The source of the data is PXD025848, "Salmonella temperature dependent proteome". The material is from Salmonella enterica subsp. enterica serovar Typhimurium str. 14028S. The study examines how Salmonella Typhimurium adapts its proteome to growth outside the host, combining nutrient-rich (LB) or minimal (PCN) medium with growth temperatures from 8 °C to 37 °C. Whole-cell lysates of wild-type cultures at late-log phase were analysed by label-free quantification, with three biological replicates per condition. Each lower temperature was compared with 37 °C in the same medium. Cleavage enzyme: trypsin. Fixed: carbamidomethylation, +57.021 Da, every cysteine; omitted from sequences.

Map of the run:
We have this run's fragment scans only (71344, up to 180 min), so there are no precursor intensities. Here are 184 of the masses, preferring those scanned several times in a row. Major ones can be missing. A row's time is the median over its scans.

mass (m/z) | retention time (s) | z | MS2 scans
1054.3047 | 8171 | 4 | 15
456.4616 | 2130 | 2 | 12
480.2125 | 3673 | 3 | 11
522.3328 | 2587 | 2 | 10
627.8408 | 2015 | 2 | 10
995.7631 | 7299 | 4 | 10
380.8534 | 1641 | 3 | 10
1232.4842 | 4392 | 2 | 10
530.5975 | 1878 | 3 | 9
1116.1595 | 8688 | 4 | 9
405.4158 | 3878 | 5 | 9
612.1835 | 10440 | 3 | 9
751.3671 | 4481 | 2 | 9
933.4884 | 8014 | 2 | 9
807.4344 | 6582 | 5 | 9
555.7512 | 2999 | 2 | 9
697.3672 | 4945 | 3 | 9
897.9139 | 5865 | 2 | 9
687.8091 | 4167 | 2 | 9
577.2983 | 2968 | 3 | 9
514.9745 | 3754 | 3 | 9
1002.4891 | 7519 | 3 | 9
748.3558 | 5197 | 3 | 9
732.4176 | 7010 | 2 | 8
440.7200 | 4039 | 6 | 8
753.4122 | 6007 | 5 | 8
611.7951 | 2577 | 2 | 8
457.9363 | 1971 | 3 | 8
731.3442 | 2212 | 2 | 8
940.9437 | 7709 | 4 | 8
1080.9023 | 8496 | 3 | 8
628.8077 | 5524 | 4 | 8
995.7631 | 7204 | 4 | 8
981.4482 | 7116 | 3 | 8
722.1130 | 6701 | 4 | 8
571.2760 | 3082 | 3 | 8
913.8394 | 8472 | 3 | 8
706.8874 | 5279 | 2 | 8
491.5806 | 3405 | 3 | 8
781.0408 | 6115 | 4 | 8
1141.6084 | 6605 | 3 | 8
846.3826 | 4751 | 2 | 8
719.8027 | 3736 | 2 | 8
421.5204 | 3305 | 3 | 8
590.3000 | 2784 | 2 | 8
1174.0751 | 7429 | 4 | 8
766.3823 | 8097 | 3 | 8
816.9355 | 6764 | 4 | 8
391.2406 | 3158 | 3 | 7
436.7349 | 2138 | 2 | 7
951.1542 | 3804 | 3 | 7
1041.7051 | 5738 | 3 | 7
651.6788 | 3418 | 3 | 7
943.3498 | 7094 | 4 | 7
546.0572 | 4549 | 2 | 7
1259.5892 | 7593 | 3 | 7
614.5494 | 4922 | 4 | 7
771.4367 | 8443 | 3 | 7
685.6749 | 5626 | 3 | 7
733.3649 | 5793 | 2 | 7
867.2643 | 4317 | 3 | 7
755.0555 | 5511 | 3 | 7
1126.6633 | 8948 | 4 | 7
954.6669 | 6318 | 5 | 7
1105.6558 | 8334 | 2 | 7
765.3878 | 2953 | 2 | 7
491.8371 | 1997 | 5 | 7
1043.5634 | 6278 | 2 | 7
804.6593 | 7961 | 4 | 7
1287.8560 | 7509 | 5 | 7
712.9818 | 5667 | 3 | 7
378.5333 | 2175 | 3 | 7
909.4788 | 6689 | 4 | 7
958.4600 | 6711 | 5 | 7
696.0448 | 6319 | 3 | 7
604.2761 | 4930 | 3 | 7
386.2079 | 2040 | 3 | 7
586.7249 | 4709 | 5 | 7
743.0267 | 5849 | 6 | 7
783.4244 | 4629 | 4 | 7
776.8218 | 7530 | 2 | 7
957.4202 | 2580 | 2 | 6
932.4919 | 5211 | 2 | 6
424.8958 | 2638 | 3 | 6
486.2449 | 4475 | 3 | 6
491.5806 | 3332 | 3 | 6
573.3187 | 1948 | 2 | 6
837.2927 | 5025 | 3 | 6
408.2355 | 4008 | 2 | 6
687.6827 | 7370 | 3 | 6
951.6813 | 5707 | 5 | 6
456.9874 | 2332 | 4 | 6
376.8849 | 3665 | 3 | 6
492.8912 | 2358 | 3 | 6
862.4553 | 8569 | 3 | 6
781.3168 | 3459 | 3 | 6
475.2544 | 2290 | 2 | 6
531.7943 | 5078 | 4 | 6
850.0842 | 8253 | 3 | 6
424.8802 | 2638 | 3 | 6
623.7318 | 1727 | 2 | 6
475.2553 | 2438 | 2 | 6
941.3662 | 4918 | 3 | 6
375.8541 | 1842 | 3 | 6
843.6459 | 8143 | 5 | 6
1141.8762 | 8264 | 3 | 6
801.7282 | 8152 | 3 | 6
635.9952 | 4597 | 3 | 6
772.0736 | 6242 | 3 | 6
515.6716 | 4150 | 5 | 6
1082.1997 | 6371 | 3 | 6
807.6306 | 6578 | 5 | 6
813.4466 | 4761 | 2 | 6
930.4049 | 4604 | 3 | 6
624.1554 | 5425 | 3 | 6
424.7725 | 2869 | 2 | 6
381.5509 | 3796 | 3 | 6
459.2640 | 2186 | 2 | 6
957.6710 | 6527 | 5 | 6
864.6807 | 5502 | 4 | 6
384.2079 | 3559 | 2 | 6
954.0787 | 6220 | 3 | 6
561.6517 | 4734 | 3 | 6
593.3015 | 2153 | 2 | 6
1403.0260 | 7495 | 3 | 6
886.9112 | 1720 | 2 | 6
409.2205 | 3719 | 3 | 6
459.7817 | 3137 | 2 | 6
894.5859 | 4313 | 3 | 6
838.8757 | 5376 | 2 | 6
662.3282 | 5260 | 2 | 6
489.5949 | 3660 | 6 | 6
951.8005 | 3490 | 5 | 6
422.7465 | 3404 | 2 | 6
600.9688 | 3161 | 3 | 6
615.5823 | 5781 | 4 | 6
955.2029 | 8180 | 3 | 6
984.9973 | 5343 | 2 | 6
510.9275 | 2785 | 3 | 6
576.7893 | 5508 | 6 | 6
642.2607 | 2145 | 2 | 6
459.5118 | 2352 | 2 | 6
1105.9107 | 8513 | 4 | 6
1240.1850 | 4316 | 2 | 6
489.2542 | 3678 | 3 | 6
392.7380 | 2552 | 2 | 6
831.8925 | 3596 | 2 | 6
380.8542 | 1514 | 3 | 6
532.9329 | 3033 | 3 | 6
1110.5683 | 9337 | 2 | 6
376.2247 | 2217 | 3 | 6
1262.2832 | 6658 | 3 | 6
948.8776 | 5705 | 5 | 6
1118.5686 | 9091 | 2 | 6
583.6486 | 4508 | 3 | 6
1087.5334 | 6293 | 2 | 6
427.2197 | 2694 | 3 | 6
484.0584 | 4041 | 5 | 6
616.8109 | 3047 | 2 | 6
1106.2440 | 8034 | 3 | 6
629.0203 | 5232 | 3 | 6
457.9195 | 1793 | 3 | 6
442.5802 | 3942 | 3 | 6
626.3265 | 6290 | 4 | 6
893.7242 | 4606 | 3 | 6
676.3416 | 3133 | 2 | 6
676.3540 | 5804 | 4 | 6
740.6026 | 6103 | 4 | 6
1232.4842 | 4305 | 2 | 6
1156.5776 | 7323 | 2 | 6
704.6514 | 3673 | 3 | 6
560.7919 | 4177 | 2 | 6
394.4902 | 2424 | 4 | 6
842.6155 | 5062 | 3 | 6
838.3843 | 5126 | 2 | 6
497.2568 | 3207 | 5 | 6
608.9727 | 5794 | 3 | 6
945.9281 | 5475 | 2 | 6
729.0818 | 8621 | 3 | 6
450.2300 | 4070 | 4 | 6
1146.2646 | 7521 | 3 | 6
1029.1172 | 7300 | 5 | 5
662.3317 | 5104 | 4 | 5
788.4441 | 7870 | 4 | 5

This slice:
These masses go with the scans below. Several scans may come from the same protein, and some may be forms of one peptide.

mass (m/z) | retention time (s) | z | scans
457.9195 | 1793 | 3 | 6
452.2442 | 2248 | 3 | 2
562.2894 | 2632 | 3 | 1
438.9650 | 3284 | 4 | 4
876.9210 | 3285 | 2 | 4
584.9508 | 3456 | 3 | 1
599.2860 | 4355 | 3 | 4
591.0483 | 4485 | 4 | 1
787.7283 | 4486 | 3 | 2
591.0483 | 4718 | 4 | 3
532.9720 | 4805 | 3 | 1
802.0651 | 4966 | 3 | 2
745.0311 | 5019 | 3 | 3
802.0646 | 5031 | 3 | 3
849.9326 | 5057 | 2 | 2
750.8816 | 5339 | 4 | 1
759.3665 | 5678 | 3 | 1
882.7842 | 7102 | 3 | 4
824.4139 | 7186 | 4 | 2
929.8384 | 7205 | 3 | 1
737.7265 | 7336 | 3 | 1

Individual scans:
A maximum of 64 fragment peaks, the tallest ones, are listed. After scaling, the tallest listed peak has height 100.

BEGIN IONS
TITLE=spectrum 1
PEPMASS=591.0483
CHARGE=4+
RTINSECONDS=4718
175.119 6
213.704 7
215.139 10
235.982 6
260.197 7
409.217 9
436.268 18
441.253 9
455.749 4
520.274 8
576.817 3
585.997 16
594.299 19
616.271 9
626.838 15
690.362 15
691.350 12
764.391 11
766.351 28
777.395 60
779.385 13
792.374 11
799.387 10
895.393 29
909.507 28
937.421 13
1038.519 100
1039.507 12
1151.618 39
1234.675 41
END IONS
Annotation: 215.14 (int IT), 260.20 (y2), 436.27 (b4), 626.84 (b11 2+), 690.36 (y6), 777.40 (y7), 909.51 (b8), 937.42 (y8), 1151.62 (b10), 1234.68 (b11-H2O)
Top hit: KGIHPNYVEITATCSCGNVIK, probability 90%
Source protein: Large ribosomal subunit protein bL31 (rpmE, P66191)

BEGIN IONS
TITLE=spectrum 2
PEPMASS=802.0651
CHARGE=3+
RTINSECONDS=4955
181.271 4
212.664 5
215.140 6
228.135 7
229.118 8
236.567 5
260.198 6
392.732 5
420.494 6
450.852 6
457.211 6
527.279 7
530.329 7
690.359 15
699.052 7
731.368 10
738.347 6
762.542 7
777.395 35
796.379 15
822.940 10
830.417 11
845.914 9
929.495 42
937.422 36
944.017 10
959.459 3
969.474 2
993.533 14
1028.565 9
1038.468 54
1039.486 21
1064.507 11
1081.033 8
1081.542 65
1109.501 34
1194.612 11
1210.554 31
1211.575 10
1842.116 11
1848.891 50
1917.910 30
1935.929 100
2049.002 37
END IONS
Annotation: 215.14 (int IT), 229.12 (int VE), 260.20 (y2), 530.33 (y5), 690.36 (b6), 777.40 (y7), 796.38 (p-NH3 3+), 937.42 (y8), 1038.47 (y9), 1064.51 (b9-NH3), 1081.54 (b9), 1109.50 (y10), 1194.61 (b10), 1210.55 (y11)
Top hit: [+43.0058]-KGIHPNYVEITATCSCGNVIK, probability 30%
Source protein: Large ribosomal subunit protein bL31 (rpmE, P66191), if the peptide is right

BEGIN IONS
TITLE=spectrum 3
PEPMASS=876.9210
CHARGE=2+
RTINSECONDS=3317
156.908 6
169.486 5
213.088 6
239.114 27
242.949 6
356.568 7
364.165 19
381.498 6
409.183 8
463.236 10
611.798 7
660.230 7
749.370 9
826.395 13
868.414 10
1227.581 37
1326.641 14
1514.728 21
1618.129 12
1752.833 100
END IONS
Annotation: 239.11 (b2), 364.17 (y3), 409.18 (b4-H2O), 463.24 (y4), 826.40 (y15 2+), 868.41 (p-NH3 2+), 1227.58 (y11), 1326.64 (y12), 1514.73 (y14), 1752.83 (p)
Top hit: THSTVGHDLNLDVCGK, probability 90%
Source protein: Large ribosomal subunit protein bL31 (rpmE, P66191)

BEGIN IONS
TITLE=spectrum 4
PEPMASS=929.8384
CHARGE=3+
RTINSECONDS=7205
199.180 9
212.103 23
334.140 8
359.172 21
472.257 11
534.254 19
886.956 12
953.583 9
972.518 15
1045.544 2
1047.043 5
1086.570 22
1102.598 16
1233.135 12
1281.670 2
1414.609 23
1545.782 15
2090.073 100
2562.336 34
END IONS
Annotation: 199.18 (a2), 212.10 (int PN), 359.17 (int PNF), 472.26 (int LPNF), 534.25 (y5), 886.96 (y16 2+), 972.52 (y9-NH3), 1045.54 (y19 2+), 1086.57 (y10), 1545.78 (y14), 2090.07 (y19)
Top hit: LLPNFIFVANIESKDPTQIISGNEK, probability 60%
Source protein: Glycine--tRNA ligase beta subunit (glyS, Q8ZL96), if the peptide is right

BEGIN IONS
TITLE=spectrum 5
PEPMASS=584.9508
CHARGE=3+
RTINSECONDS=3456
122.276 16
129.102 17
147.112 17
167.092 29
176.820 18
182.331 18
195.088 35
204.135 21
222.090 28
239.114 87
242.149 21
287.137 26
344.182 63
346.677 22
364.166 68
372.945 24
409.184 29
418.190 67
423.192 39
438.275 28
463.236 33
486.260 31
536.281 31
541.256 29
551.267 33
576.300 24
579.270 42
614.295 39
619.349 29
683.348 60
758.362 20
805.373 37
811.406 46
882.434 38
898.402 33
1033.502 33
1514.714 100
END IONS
The same neutral mass as scan 3, at another charge, but 2 min later. The peaks in common include that scan's b2, y3, y4 and y14.
Annotation: 129.10 (y1-H2O), 147.11 (y1), 167.09 (int GH-CO), 195.09 (int GH), 204.14 (y2), 239.11 (b2), 364.17 (y3), 409.18 (b4-H2O), 418.19 (b8 2+), 463.24 (y4), 551.27 (y15 3+), 579.27 (p-NH3 3+), 614.30 (y11 2+), 1033.50 (y9), 1514.71 (y14)
Top hit: THSTVGHDLNLDVCGK, probability 99%
Source protein: Large ribosomal subunit protein bL31 (rpmE, P66191)

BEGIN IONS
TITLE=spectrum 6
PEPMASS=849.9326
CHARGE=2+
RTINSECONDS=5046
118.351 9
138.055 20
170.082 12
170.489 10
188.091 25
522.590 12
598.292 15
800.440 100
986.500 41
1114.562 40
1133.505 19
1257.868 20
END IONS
Annotation: 800.44 (y6), 986.50 (y8), 1114.56 (y9)
Top hit: AALNSQQGEPWQTIR, probability 60%
Source protein: Mannose-6-phosphate isomerase (manA, P25081), if the peptide is right

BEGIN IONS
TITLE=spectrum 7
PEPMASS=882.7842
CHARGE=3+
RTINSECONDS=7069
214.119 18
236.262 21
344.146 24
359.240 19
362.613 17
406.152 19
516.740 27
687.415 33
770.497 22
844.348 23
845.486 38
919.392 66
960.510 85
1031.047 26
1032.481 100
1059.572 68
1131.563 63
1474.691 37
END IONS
Annotation: 344.15 (int IDD), 359.24 (y3), 516.74 (b10 2+), 687.42 (y7), 845.49 (y9), 919.39 (b9), 960.51 (y10), 1031.05 (y20 2+), 1032.48 (b10), 1059.57 (y11), 1474.69 (b14)
Top hit: RAEGDGEGFIVIDDLVDTGGTAVAIR, probability 90%
Source protein: Xanthine-guanine phosphoribosyltransferase (gpt, P0A277)

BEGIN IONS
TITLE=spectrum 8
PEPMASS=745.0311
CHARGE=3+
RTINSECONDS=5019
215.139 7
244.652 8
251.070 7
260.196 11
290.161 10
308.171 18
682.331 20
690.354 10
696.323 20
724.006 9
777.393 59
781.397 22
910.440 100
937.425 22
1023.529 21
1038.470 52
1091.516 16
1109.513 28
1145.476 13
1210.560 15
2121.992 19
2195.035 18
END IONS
Against scan 1, the neutral mass is about 128.09 Da lighter. The peaks in common include scan 1's y2, y6, y7 and y8. Shifted by that mass: that scan's b4 to 308.17 (b3 here), b8 to 781.40 (b7 here), b10 to 1023.53 (b9 here).
Annotation: 215.14 (int IT), 260.20 (y2), 290.16 (b3-H2O), 308.17 (b3), 682.33 (b6), 690.35 (y6), 777.39 (y7), 781.40 (b7), 910.44 (b8), 937.43 (y8), 1023.53 (b9), 1038.47 (y9), 1109.51 (y10), 1210.56 (y11)
Top hit: GIHPNYVEITATCSCGNVIK, probability 99%
Source protein: Large ribosomal subunit protein bL31 (rpmE, P66191)

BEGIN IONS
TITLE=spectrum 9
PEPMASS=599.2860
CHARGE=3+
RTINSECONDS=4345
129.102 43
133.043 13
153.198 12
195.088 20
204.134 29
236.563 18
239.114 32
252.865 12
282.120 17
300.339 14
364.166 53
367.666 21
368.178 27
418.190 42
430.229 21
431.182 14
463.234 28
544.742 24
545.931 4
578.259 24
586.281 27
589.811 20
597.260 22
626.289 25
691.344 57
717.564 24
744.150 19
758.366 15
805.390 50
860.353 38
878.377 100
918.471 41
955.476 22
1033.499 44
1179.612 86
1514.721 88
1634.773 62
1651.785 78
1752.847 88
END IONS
Compared with scan 5, the neutral mass is about 43.01 Da heavier. Recurring here: that scan's y2, y3, y4, y9 and y14. Shifted by that mass: that scan's b2 to 282.12.
Annotation: 129.10 (y1-H2O), 133.04 (Imm-C(cam)), 195.09 (int GH), 204.13 (y2), 282.12 (b2), 364.17 (y3), 463.23 (y4), 544.74 (b10-NH3 2+), 578.26 (y5), 626.29 (b6), 691.34 (y6), 805.39 (y7), 878.38 (b8), 918.47 (y8), 1033.50 (y9), 1514.72 (y14), 1634.77 (y15-NH3), 1651.79 (y15)
Top hit: [+43.0058]-THSTVGHDLNLDVCGK, probability 75%
Source protein: Large ribosomal subunit protein bL31 (rpmE, P66191), if the peptide is right

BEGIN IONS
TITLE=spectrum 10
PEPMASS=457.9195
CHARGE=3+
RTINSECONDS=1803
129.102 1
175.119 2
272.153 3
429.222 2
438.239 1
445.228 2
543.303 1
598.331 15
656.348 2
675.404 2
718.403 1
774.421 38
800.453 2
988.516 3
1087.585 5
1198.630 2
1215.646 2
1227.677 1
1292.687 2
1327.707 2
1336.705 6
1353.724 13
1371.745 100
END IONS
Annotation: 175.12 (y1), 445.23 (y8 2+), 598.33 (b5), 656.35 (y6-NH3), 774.42 (y7), 988.52 (y9), 1087.59 (y10), 1371.75 (p)
Top hit: QRVVDTGGRVER, probability 90%
Source protein: Large ribosomal subunit protein bL31 (rpmE, P66191)

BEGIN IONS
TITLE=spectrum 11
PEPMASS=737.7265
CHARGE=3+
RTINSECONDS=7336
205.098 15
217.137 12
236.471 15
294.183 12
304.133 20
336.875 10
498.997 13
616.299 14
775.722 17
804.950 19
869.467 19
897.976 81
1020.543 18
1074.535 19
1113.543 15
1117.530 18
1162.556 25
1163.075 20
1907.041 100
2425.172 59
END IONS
Annotation: 294.18 (y2), 304.13 (b3), 804.95 (y14 2+), 869.47 (y15 2+), 897.98 (y16 2+)
Top hit: TAMLGEAVANRFGELPFLFK, probability 90%
Source protein: Mannose-6-phosphate isomerase (manA, P25081)

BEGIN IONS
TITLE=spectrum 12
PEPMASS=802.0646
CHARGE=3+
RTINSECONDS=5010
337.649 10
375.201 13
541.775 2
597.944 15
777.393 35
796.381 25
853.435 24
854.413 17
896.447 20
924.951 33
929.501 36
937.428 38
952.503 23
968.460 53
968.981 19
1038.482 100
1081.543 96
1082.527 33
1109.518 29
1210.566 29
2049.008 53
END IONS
Annotation: 777.39 (y7), 796.38 (p-NH3 3+), 853.44 (b7), 937.43 (y8), 952.50 (b8), 1038.48 (y9), 1081.54 (b9), 1109.52 (y10), 1210.57 (y11)
Top hit: [+43.0058]-KGIHPNYVEITATCSCGNVIK, probability 30%
Source protein: Large ribosomal subunit protein bL31 (rpmE, P66191), if the peptide is right

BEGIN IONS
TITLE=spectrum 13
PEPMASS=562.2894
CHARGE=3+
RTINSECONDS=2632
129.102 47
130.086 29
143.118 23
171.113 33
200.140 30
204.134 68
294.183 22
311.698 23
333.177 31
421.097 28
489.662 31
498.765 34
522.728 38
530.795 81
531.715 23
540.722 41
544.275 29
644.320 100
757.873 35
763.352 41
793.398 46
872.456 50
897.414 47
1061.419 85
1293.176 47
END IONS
Annotation: 129.10 (y1-H2O), 130.09 (y1-NH3), 143.12 (a2), 171.11 (b2), 544.28 (y9 2+), 644.32 (y11 2+), 757.87 (y13 2+), 793.40 (y14 2+), 872.46 (y7)
Top hit: VANLAESQPDREVEK, probability 90%
Source protein: Glycine--tRNA ligase beta subunit (glyS, Q8ZL96)

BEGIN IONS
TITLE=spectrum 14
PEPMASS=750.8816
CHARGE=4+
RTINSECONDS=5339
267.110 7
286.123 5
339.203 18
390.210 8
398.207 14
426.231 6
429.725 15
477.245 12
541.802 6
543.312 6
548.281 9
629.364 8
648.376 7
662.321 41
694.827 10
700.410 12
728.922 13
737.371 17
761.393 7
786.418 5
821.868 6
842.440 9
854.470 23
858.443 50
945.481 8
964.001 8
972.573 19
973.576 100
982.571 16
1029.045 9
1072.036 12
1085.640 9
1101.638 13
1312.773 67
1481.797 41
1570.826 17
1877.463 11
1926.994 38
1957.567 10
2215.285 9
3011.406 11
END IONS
Annotation: 390.21 (y4), 398.21 (int SPVN), 429.73 (y9 2+), 477.25 (y5), 548.28 (y6), 662.32 (y7), 761.39 (y8), 854.47 (b7), 858.44 (y9), 945.48 (y10), 964.00 (b18 2+), 982.57 (b8), 1072.04 (b20 2+), 1570.83 (b14), 1926.99 (b18)
Top hit: DEQRLVLKPGESAFIGADESPVNASGTGR, probability 90%
Source protein: Mannose-6-phosphate isomerase (manA, P25081)

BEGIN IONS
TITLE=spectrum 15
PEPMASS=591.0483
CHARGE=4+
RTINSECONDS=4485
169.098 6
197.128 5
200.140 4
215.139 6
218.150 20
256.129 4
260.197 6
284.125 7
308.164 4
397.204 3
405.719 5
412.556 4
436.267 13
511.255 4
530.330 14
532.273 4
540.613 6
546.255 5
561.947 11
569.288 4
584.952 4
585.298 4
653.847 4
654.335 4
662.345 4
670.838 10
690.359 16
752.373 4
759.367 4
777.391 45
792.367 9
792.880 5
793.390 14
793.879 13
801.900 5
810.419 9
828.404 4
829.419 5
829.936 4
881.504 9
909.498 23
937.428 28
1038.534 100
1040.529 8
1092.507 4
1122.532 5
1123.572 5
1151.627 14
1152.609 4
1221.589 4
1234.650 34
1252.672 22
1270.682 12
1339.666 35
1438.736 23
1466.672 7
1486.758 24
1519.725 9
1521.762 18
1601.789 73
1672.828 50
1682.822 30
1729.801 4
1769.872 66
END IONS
The same precursor as scan 1, but 4 min earlier. Recurring here: that scan's b4, b8, b10, y2, y6, y7 and y8.
Annotation: 169.10 (b2-NH3), 197.13 (int IT-H2O), 215.14 (int IT), 260.20 (y2), 397.20 (b7-NH3 2+), 405.72 (b7 2+), 436.27 (b4), 511.26 (b9-NH3 2+), 530.33 (y5), 546.26 (y10-H2O 2+), 653.85 (b12-NH3 2+), 662.35 (b12 2+), 690.36 (y6), 759.37 (y7-H2O), 777.39 (y7), 792.88 (b14 2+), 793.39 (b7-NH3), 810.42 (b7), 881.50 (a8), 909.50 (b8), 937.43 (y8), 1038.53 (b9), 1151.63 (b10), 1234.65 (b11-H2O), 1252.67 (b11)
Top hit: KGIHPNYVEITATCSCGNVIK, probability 99%
Source protein: Large ribosomal subunit protein bL31 (rpmE, P66191)

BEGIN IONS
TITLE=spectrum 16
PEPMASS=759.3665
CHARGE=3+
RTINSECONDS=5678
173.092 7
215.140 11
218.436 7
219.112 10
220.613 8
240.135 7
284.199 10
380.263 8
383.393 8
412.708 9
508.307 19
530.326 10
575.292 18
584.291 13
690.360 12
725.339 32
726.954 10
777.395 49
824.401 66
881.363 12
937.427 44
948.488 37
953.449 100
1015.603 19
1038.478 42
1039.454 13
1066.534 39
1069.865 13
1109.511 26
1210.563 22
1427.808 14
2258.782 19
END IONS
Annotation: 173.09 (int TA), 215.14 (int IT), 412.71 (b7 2+), 530.33 (y5), 575.29 (b10-H2O 2+), 584.29 (b10 2+), 690.36 (y6), 725.34 (b6), 777.40 (y7), 824.40 (b7), 937.43 (y8), 953.45 (b8), 1038.48 (y9), 1066.53 (b9), 1109.51 (y10), 1210.56 (y11)
Top hit: [+43.0058]-GIHPNYVEITATCSCGNVIK, probability 50%
Source protein: Large ribosomal subunit protein bL31 (rpmE, P66191), if the peptide is right

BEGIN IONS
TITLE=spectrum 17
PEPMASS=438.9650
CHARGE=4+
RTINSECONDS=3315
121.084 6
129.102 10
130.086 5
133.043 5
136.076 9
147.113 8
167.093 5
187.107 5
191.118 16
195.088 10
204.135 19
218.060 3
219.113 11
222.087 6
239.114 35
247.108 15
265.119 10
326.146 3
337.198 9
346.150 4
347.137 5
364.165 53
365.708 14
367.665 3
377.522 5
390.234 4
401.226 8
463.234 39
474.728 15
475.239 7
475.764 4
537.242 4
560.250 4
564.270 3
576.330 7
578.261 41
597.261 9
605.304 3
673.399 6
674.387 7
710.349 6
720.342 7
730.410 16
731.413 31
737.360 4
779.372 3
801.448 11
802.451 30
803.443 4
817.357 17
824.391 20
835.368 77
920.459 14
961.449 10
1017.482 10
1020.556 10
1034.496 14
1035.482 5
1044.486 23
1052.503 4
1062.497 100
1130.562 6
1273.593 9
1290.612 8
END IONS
The same neutral mass as scan 5, at another charge, but 2 min earlier. Recurring here: that scan's b2, y1, y2, y3 and y4.
Annotation: 129.10 (y1-H2O), 130.09 (y1-NH3), 133.04 (Imm-C(cam)), 147.11 (y1), 167.09 (int GH-CO), 187.11 (y2-NH3), 195.09 (int GH), 204.14 (y2), 218.06 (int CG), 239.11 (b2), 326.15 (b3), 347.14 (y3-NH3), 364.17 (y3), 463.23 (y4), 474.73 (b9 2+), 560.25 (y5-H2O), 578.26 (y5), 720.34 (b7), 817.36 (b8-H2O), 835.37 (b8), 1034.50 (a10), 1044.49 (b10-H2O), 1062.50 (b10), 1273.59 (b12-NH3), 1290.61 (b12)
Top hit: THSTVGHDLNLDVCGK, probability 99%
Source protein: Large ribosomal subunit protein bL31 (rpmE, P66191)

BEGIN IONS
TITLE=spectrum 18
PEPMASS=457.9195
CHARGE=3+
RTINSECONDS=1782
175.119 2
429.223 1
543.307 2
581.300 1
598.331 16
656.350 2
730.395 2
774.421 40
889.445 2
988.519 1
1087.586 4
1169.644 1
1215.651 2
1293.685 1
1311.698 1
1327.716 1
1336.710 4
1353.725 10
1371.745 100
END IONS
Same precursor as scan 10 and at about the same time. Recurring here: that scan's b5, y1, y7, y9 and y10.
Annotation: 175.12 (y1), 581.30 (b5-NH3), 598.33 (b5), 656.35 (y6-NH3), 774.42 (y7), 889.45 (y8), 988.52 (y9), 1087.59 (y10), 1371.75 (p)
Top hit: QRVVDTGGRVER, probability 90%
Source protein: Large ribosomal subunit protein bL31 (rpmE, P66191)

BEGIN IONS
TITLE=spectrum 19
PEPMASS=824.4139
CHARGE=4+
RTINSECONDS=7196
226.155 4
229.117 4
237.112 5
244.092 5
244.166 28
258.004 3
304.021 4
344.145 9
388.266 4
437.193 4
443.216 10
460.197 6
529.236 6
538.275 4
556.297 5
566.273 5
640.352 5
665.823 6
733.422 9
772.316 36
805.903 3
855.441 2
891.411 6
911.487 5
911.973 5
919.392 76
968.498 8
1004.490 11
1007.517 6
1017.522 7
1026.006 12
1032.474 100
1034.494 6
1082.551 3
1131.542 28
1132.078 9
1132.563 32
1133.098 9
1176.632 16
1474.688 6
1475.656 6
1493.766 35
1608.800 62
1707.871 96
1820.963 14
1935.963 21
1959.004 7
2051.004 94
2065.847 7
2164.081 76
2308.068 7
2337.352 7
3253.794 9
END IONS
Relative to scan 7, this peptide measures about 648.30 Da heavier. The peaks in common include that scan's b9, b10 and b14. Shifted by that mass: scan 7's y3 to 1007.52 (y8 here), y9 to 1493.77 (y14 here), y10 to 1608.80 (y15 here), y11 to 1707.87 (y16 here).
Annotation: 226.16 (y2-H2O), 229.12 (int ID), 244.09 (int GEG), 244.17 (y2), 344.15 (int IDD), 443.22 (int VIDD), 460.20 (b9 2+), 529.24 (b5), 538.28 (y4), 566.27 (b11 2+), 772.32 (b8), 919.39 (b9), 968.50 (y18 2+), 1007.52 (y8), 1026.01 (y19 2+), 1032.47 (b10), 1082.55 (y20 2+), 1131.54 (b11), 1132.08 (y21 2+), 1474.69 (b14), 1493.77 (y14), 1608.80 (y15), 1707.87 (y16), 1820.96 (y17), 1935.96 (y18), 2051.00 (y19), 2164.08 (y20)
Top hit: RAEGDGEGFIVIDDLVDTGGTAVAIREMYPK, probability 90%
Source protein: Xanthine-guanine phosphoribosyltransferase (gpt, P0A277)

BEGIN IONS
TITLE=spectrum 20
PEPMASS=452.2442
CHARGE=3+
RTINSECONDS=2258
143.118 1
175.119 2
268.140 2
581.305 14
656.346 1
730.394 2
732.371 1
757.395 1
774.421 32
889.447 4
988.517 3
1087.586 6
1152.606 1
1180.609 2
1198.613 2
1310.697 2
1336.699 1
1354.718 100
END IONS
Compared with scan 10, the neutral mass is about 17.03 Da lighter. Recurring here: scan 10's y1, y7, y9 and y10. Moved by the same mass: that scan's b5 to 581.31.
Annotation: 175.12 (y1), 268.14 (b2), 581.31 (b5), 656.35 (y6-NH3), 757.40 (y7-NH3), 774.42 (y7), 889.45 (y8), 988.52 (y9), 1087.59 (y10), 1152.61 (a11), 1180.61 (b11), 1354.72 (p)
Top hit: [-17.0265]-QRVVDTGGRVER, probability 90%
Source protein: Large ribosomal subunit protein bL31 (rpmE, P66191)

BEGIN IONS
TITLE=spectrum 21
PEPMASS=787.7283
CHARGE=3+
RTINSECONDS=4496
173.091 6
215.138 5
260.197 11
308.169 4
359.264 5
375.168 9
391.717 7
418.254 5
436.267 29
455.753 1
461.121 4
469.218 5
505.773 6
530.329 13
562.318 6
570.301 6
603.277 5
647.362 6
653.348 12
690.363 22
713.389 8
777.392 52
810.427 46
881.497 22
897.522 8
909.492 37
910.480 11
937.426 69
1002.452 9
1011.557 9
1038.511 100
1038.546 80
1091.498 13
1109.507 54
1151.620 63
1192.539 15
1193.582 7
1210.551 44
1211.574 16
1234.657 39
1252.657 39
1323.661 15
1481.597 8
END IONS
The same neutral mass as scan 1, in a different charge state, but 4 min earlier. Recurring here: that scan's b4, b8, b10, y2, y6, y7 and y8.
Annotation: 173.09 (int TA), 215.14 (int IT), 260.20 (y2), 308.17 (int GIH), 359.26 (y3), 375.17 (int PNY), 418.25 (b4-H2O), 436.27 (b4), 469.22 (y8 2+), 530.33 (y5), 603.28 (int PNYVE), 647.36 (b6), 653.35 (b12-H2O 2+), 690.36 (y6), 777.39 (y7), 810.43 (b7), 881.50 (a8), 909.49 (b8), 937.43 (y8), 1038.55 (b9), 1091.50 (y10-H2O), 1109.51 (y10), 1151.62 (b10), 1192.54 (y11-H2O), 1210.55 (y11), 1234.66 (b11-H2O), 1252.66 (b11)
Top hit: KGIHPNYVEITATCSCGNVIK, probability 99%
Source protein: Large ribosomal subunit protein bL31 (rpmE, P66191)

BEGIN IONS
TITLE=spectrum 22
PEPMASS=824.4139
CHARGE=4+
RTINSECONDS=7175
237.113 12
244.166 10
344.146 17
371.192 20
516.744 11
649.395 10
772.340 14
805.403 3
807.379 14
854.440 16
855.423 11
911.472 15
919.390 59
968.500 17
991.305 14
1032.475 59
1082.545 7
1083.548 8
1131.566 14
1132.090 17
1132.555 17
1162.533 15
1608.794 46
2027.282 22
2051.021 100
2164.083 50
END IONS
The same precursor as scan 19 and at about the same time. Shared peaks include scan 19's b10, y2, y15, y18 2+, y19, y20, y20 2+ and y21 2+.
Annotation: 244.17 (y2), 344.15 (int IDD), 516.74 (b10 2+), 805.40 (y6-H2O), 854.44 (y16 2+), 919.39 (b9), 968.50 (y18 2+), 1032.48 (b10), 1082.55 (y20 2+), 1132.09 (y21 2+), 1608.79 (y15), 2051.02 (y19), 2164.08 (y20)
Top hit: RAEGDGEGFIVIDDLVDTGGTAVAIREMYPK, probability 90%
Source protein: Xanthine-guanine phosphoribosyltransferase (gpt, P0A277)

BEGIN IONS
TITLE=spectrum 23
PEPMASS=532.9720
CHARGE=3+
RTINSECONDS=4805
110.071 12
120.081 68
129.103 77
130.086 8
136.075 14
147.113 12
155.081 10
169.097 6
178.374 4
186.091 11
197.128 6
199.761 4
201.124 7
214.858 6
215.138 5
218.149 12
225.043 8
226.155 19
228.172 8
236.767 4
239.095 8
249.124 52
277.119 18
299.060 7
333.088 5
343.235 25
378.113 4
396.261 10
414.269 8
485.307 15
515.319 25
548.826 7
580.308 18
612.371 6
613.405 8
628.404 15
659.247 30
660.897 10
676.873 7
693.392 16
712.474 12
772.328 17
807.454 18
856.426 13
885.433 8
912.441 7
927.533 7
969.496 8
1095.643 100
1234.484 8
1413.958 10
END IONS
Annotation: 120.08 (Imm-F), 129.10 (y1-H2O), 130.09 (y1-NH3), 147.11 (y1), 169.10 (int PA), 197.13 (int PV), 215.14 (int LT), 226.16 (int PK), 228.17 (y2-H2O), 249.12 (a2), 277.12 (b2), 343.24 (y3), 396.26 (y4-H2O), 414.27 (y4), 515.32 (y5), 580.31 (int PKPAGE), 612.37 (y12 2+), 628.40 (y6), 660.90 (y13 2+), 856.43 (b8), 969.50 (b9), 1095.64 (y11)
Top hit: FEPKPAGELLTAPVK, probability 99%
Source protein: Mannose-6-phosphate isomerase (manA, P25081)

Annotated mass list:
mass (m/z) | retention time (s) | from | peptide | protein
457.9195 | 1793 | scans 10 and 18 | QRVVDTGGRVER | rpmE
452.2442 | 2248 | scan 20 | [-17.0265]-QRVVDTGGRVER | rpmE
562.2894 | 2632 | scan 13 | VANLAESQPDREVEK | glyS
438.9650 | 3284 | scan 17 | THSTVGHDLNLDVCGK | rpmE
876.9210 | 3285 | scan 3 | THSTVGHDLNLDVCGK | rpmE
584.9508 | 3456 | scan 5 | THSTVGHDLNLDVCGK | rpmE
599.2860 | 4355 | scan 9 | [+43.0058]-THSTVGHDLNLDVCGK (uncertain) | rpmE, if the peptide is right
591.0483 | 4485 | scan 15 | KGIHPNYVEITATCSCGNVIK | rpmE
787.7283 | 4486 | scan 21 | KGIHPNYVEITATCSCGNVIK | rpmE
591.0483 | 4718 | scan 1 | KGIHPNYVEITATCSCGNVIK | rpmE
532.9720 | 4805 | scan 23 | FEPKPAGELLTAPVK | manA
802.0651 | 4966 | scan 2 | [+43.0058]-KGIHPNYVEITATCSCGNVIK (only a guess) | rpmE, if the peptide is right
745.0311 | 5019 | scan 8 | GIHPNYVEITATCSCGNVIK | rpmE
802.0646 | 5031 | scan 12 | [+43.0058]-KGIHPNYVEITATCSCGNVIK (only a guess) | rpmE, if the peptide is right
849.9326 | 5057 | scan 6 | AALNSQQGEPWQTIR (uncertain) | manA, if the peptide is right
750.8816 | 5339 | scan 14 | DEQRLVLKPGESAFIGADESPVNASGTGR | manA
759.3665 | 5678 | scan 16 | [+43.0058]-GIHPNYVEITATCSCGNVIK (only a guess) | rpmE, if the peptide is right
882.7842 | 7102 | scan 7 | RAEGDGEGFIVIDDLVDTGGTAVAIR | gpt
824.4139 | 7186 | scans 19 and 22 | RAEGDGEGFIVIDDLVDTGGTAVAIREMYPK | gpt
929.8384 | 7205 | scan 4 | LLPNFIFVANIESKDPTQIISGNEK (uncertain) | glyS, if the peptide is right
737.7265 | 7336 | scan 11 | TAMLGEAVANRFGELPFLFK | manA

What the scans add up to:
- Scans 1, 3, 5, 8, 10, 15, 17, 18, 20 and 21: 4 peptides of Large ribosomal subunit protein bL31 (rpmE, P66191). These scans cover residues 3-39 and 48-59 of its 70 residues. Scans 2, 9, 12 and 16 may belong here too.
- Scans 7, 19 and 22: 2 peptides of Xanthine-guanine phosphoribosyltransferase (gpt, P0A277). These scans cover residues 76-106 of its 152 residues.
- Scans 11, 14 and 23: 3 peptides of Mannose-6-phosphate isomerase (manA, P25081). These scans cover residues 67-86, 293-307 and 355-383 of its 391 residues. Scan 6 may belong here too.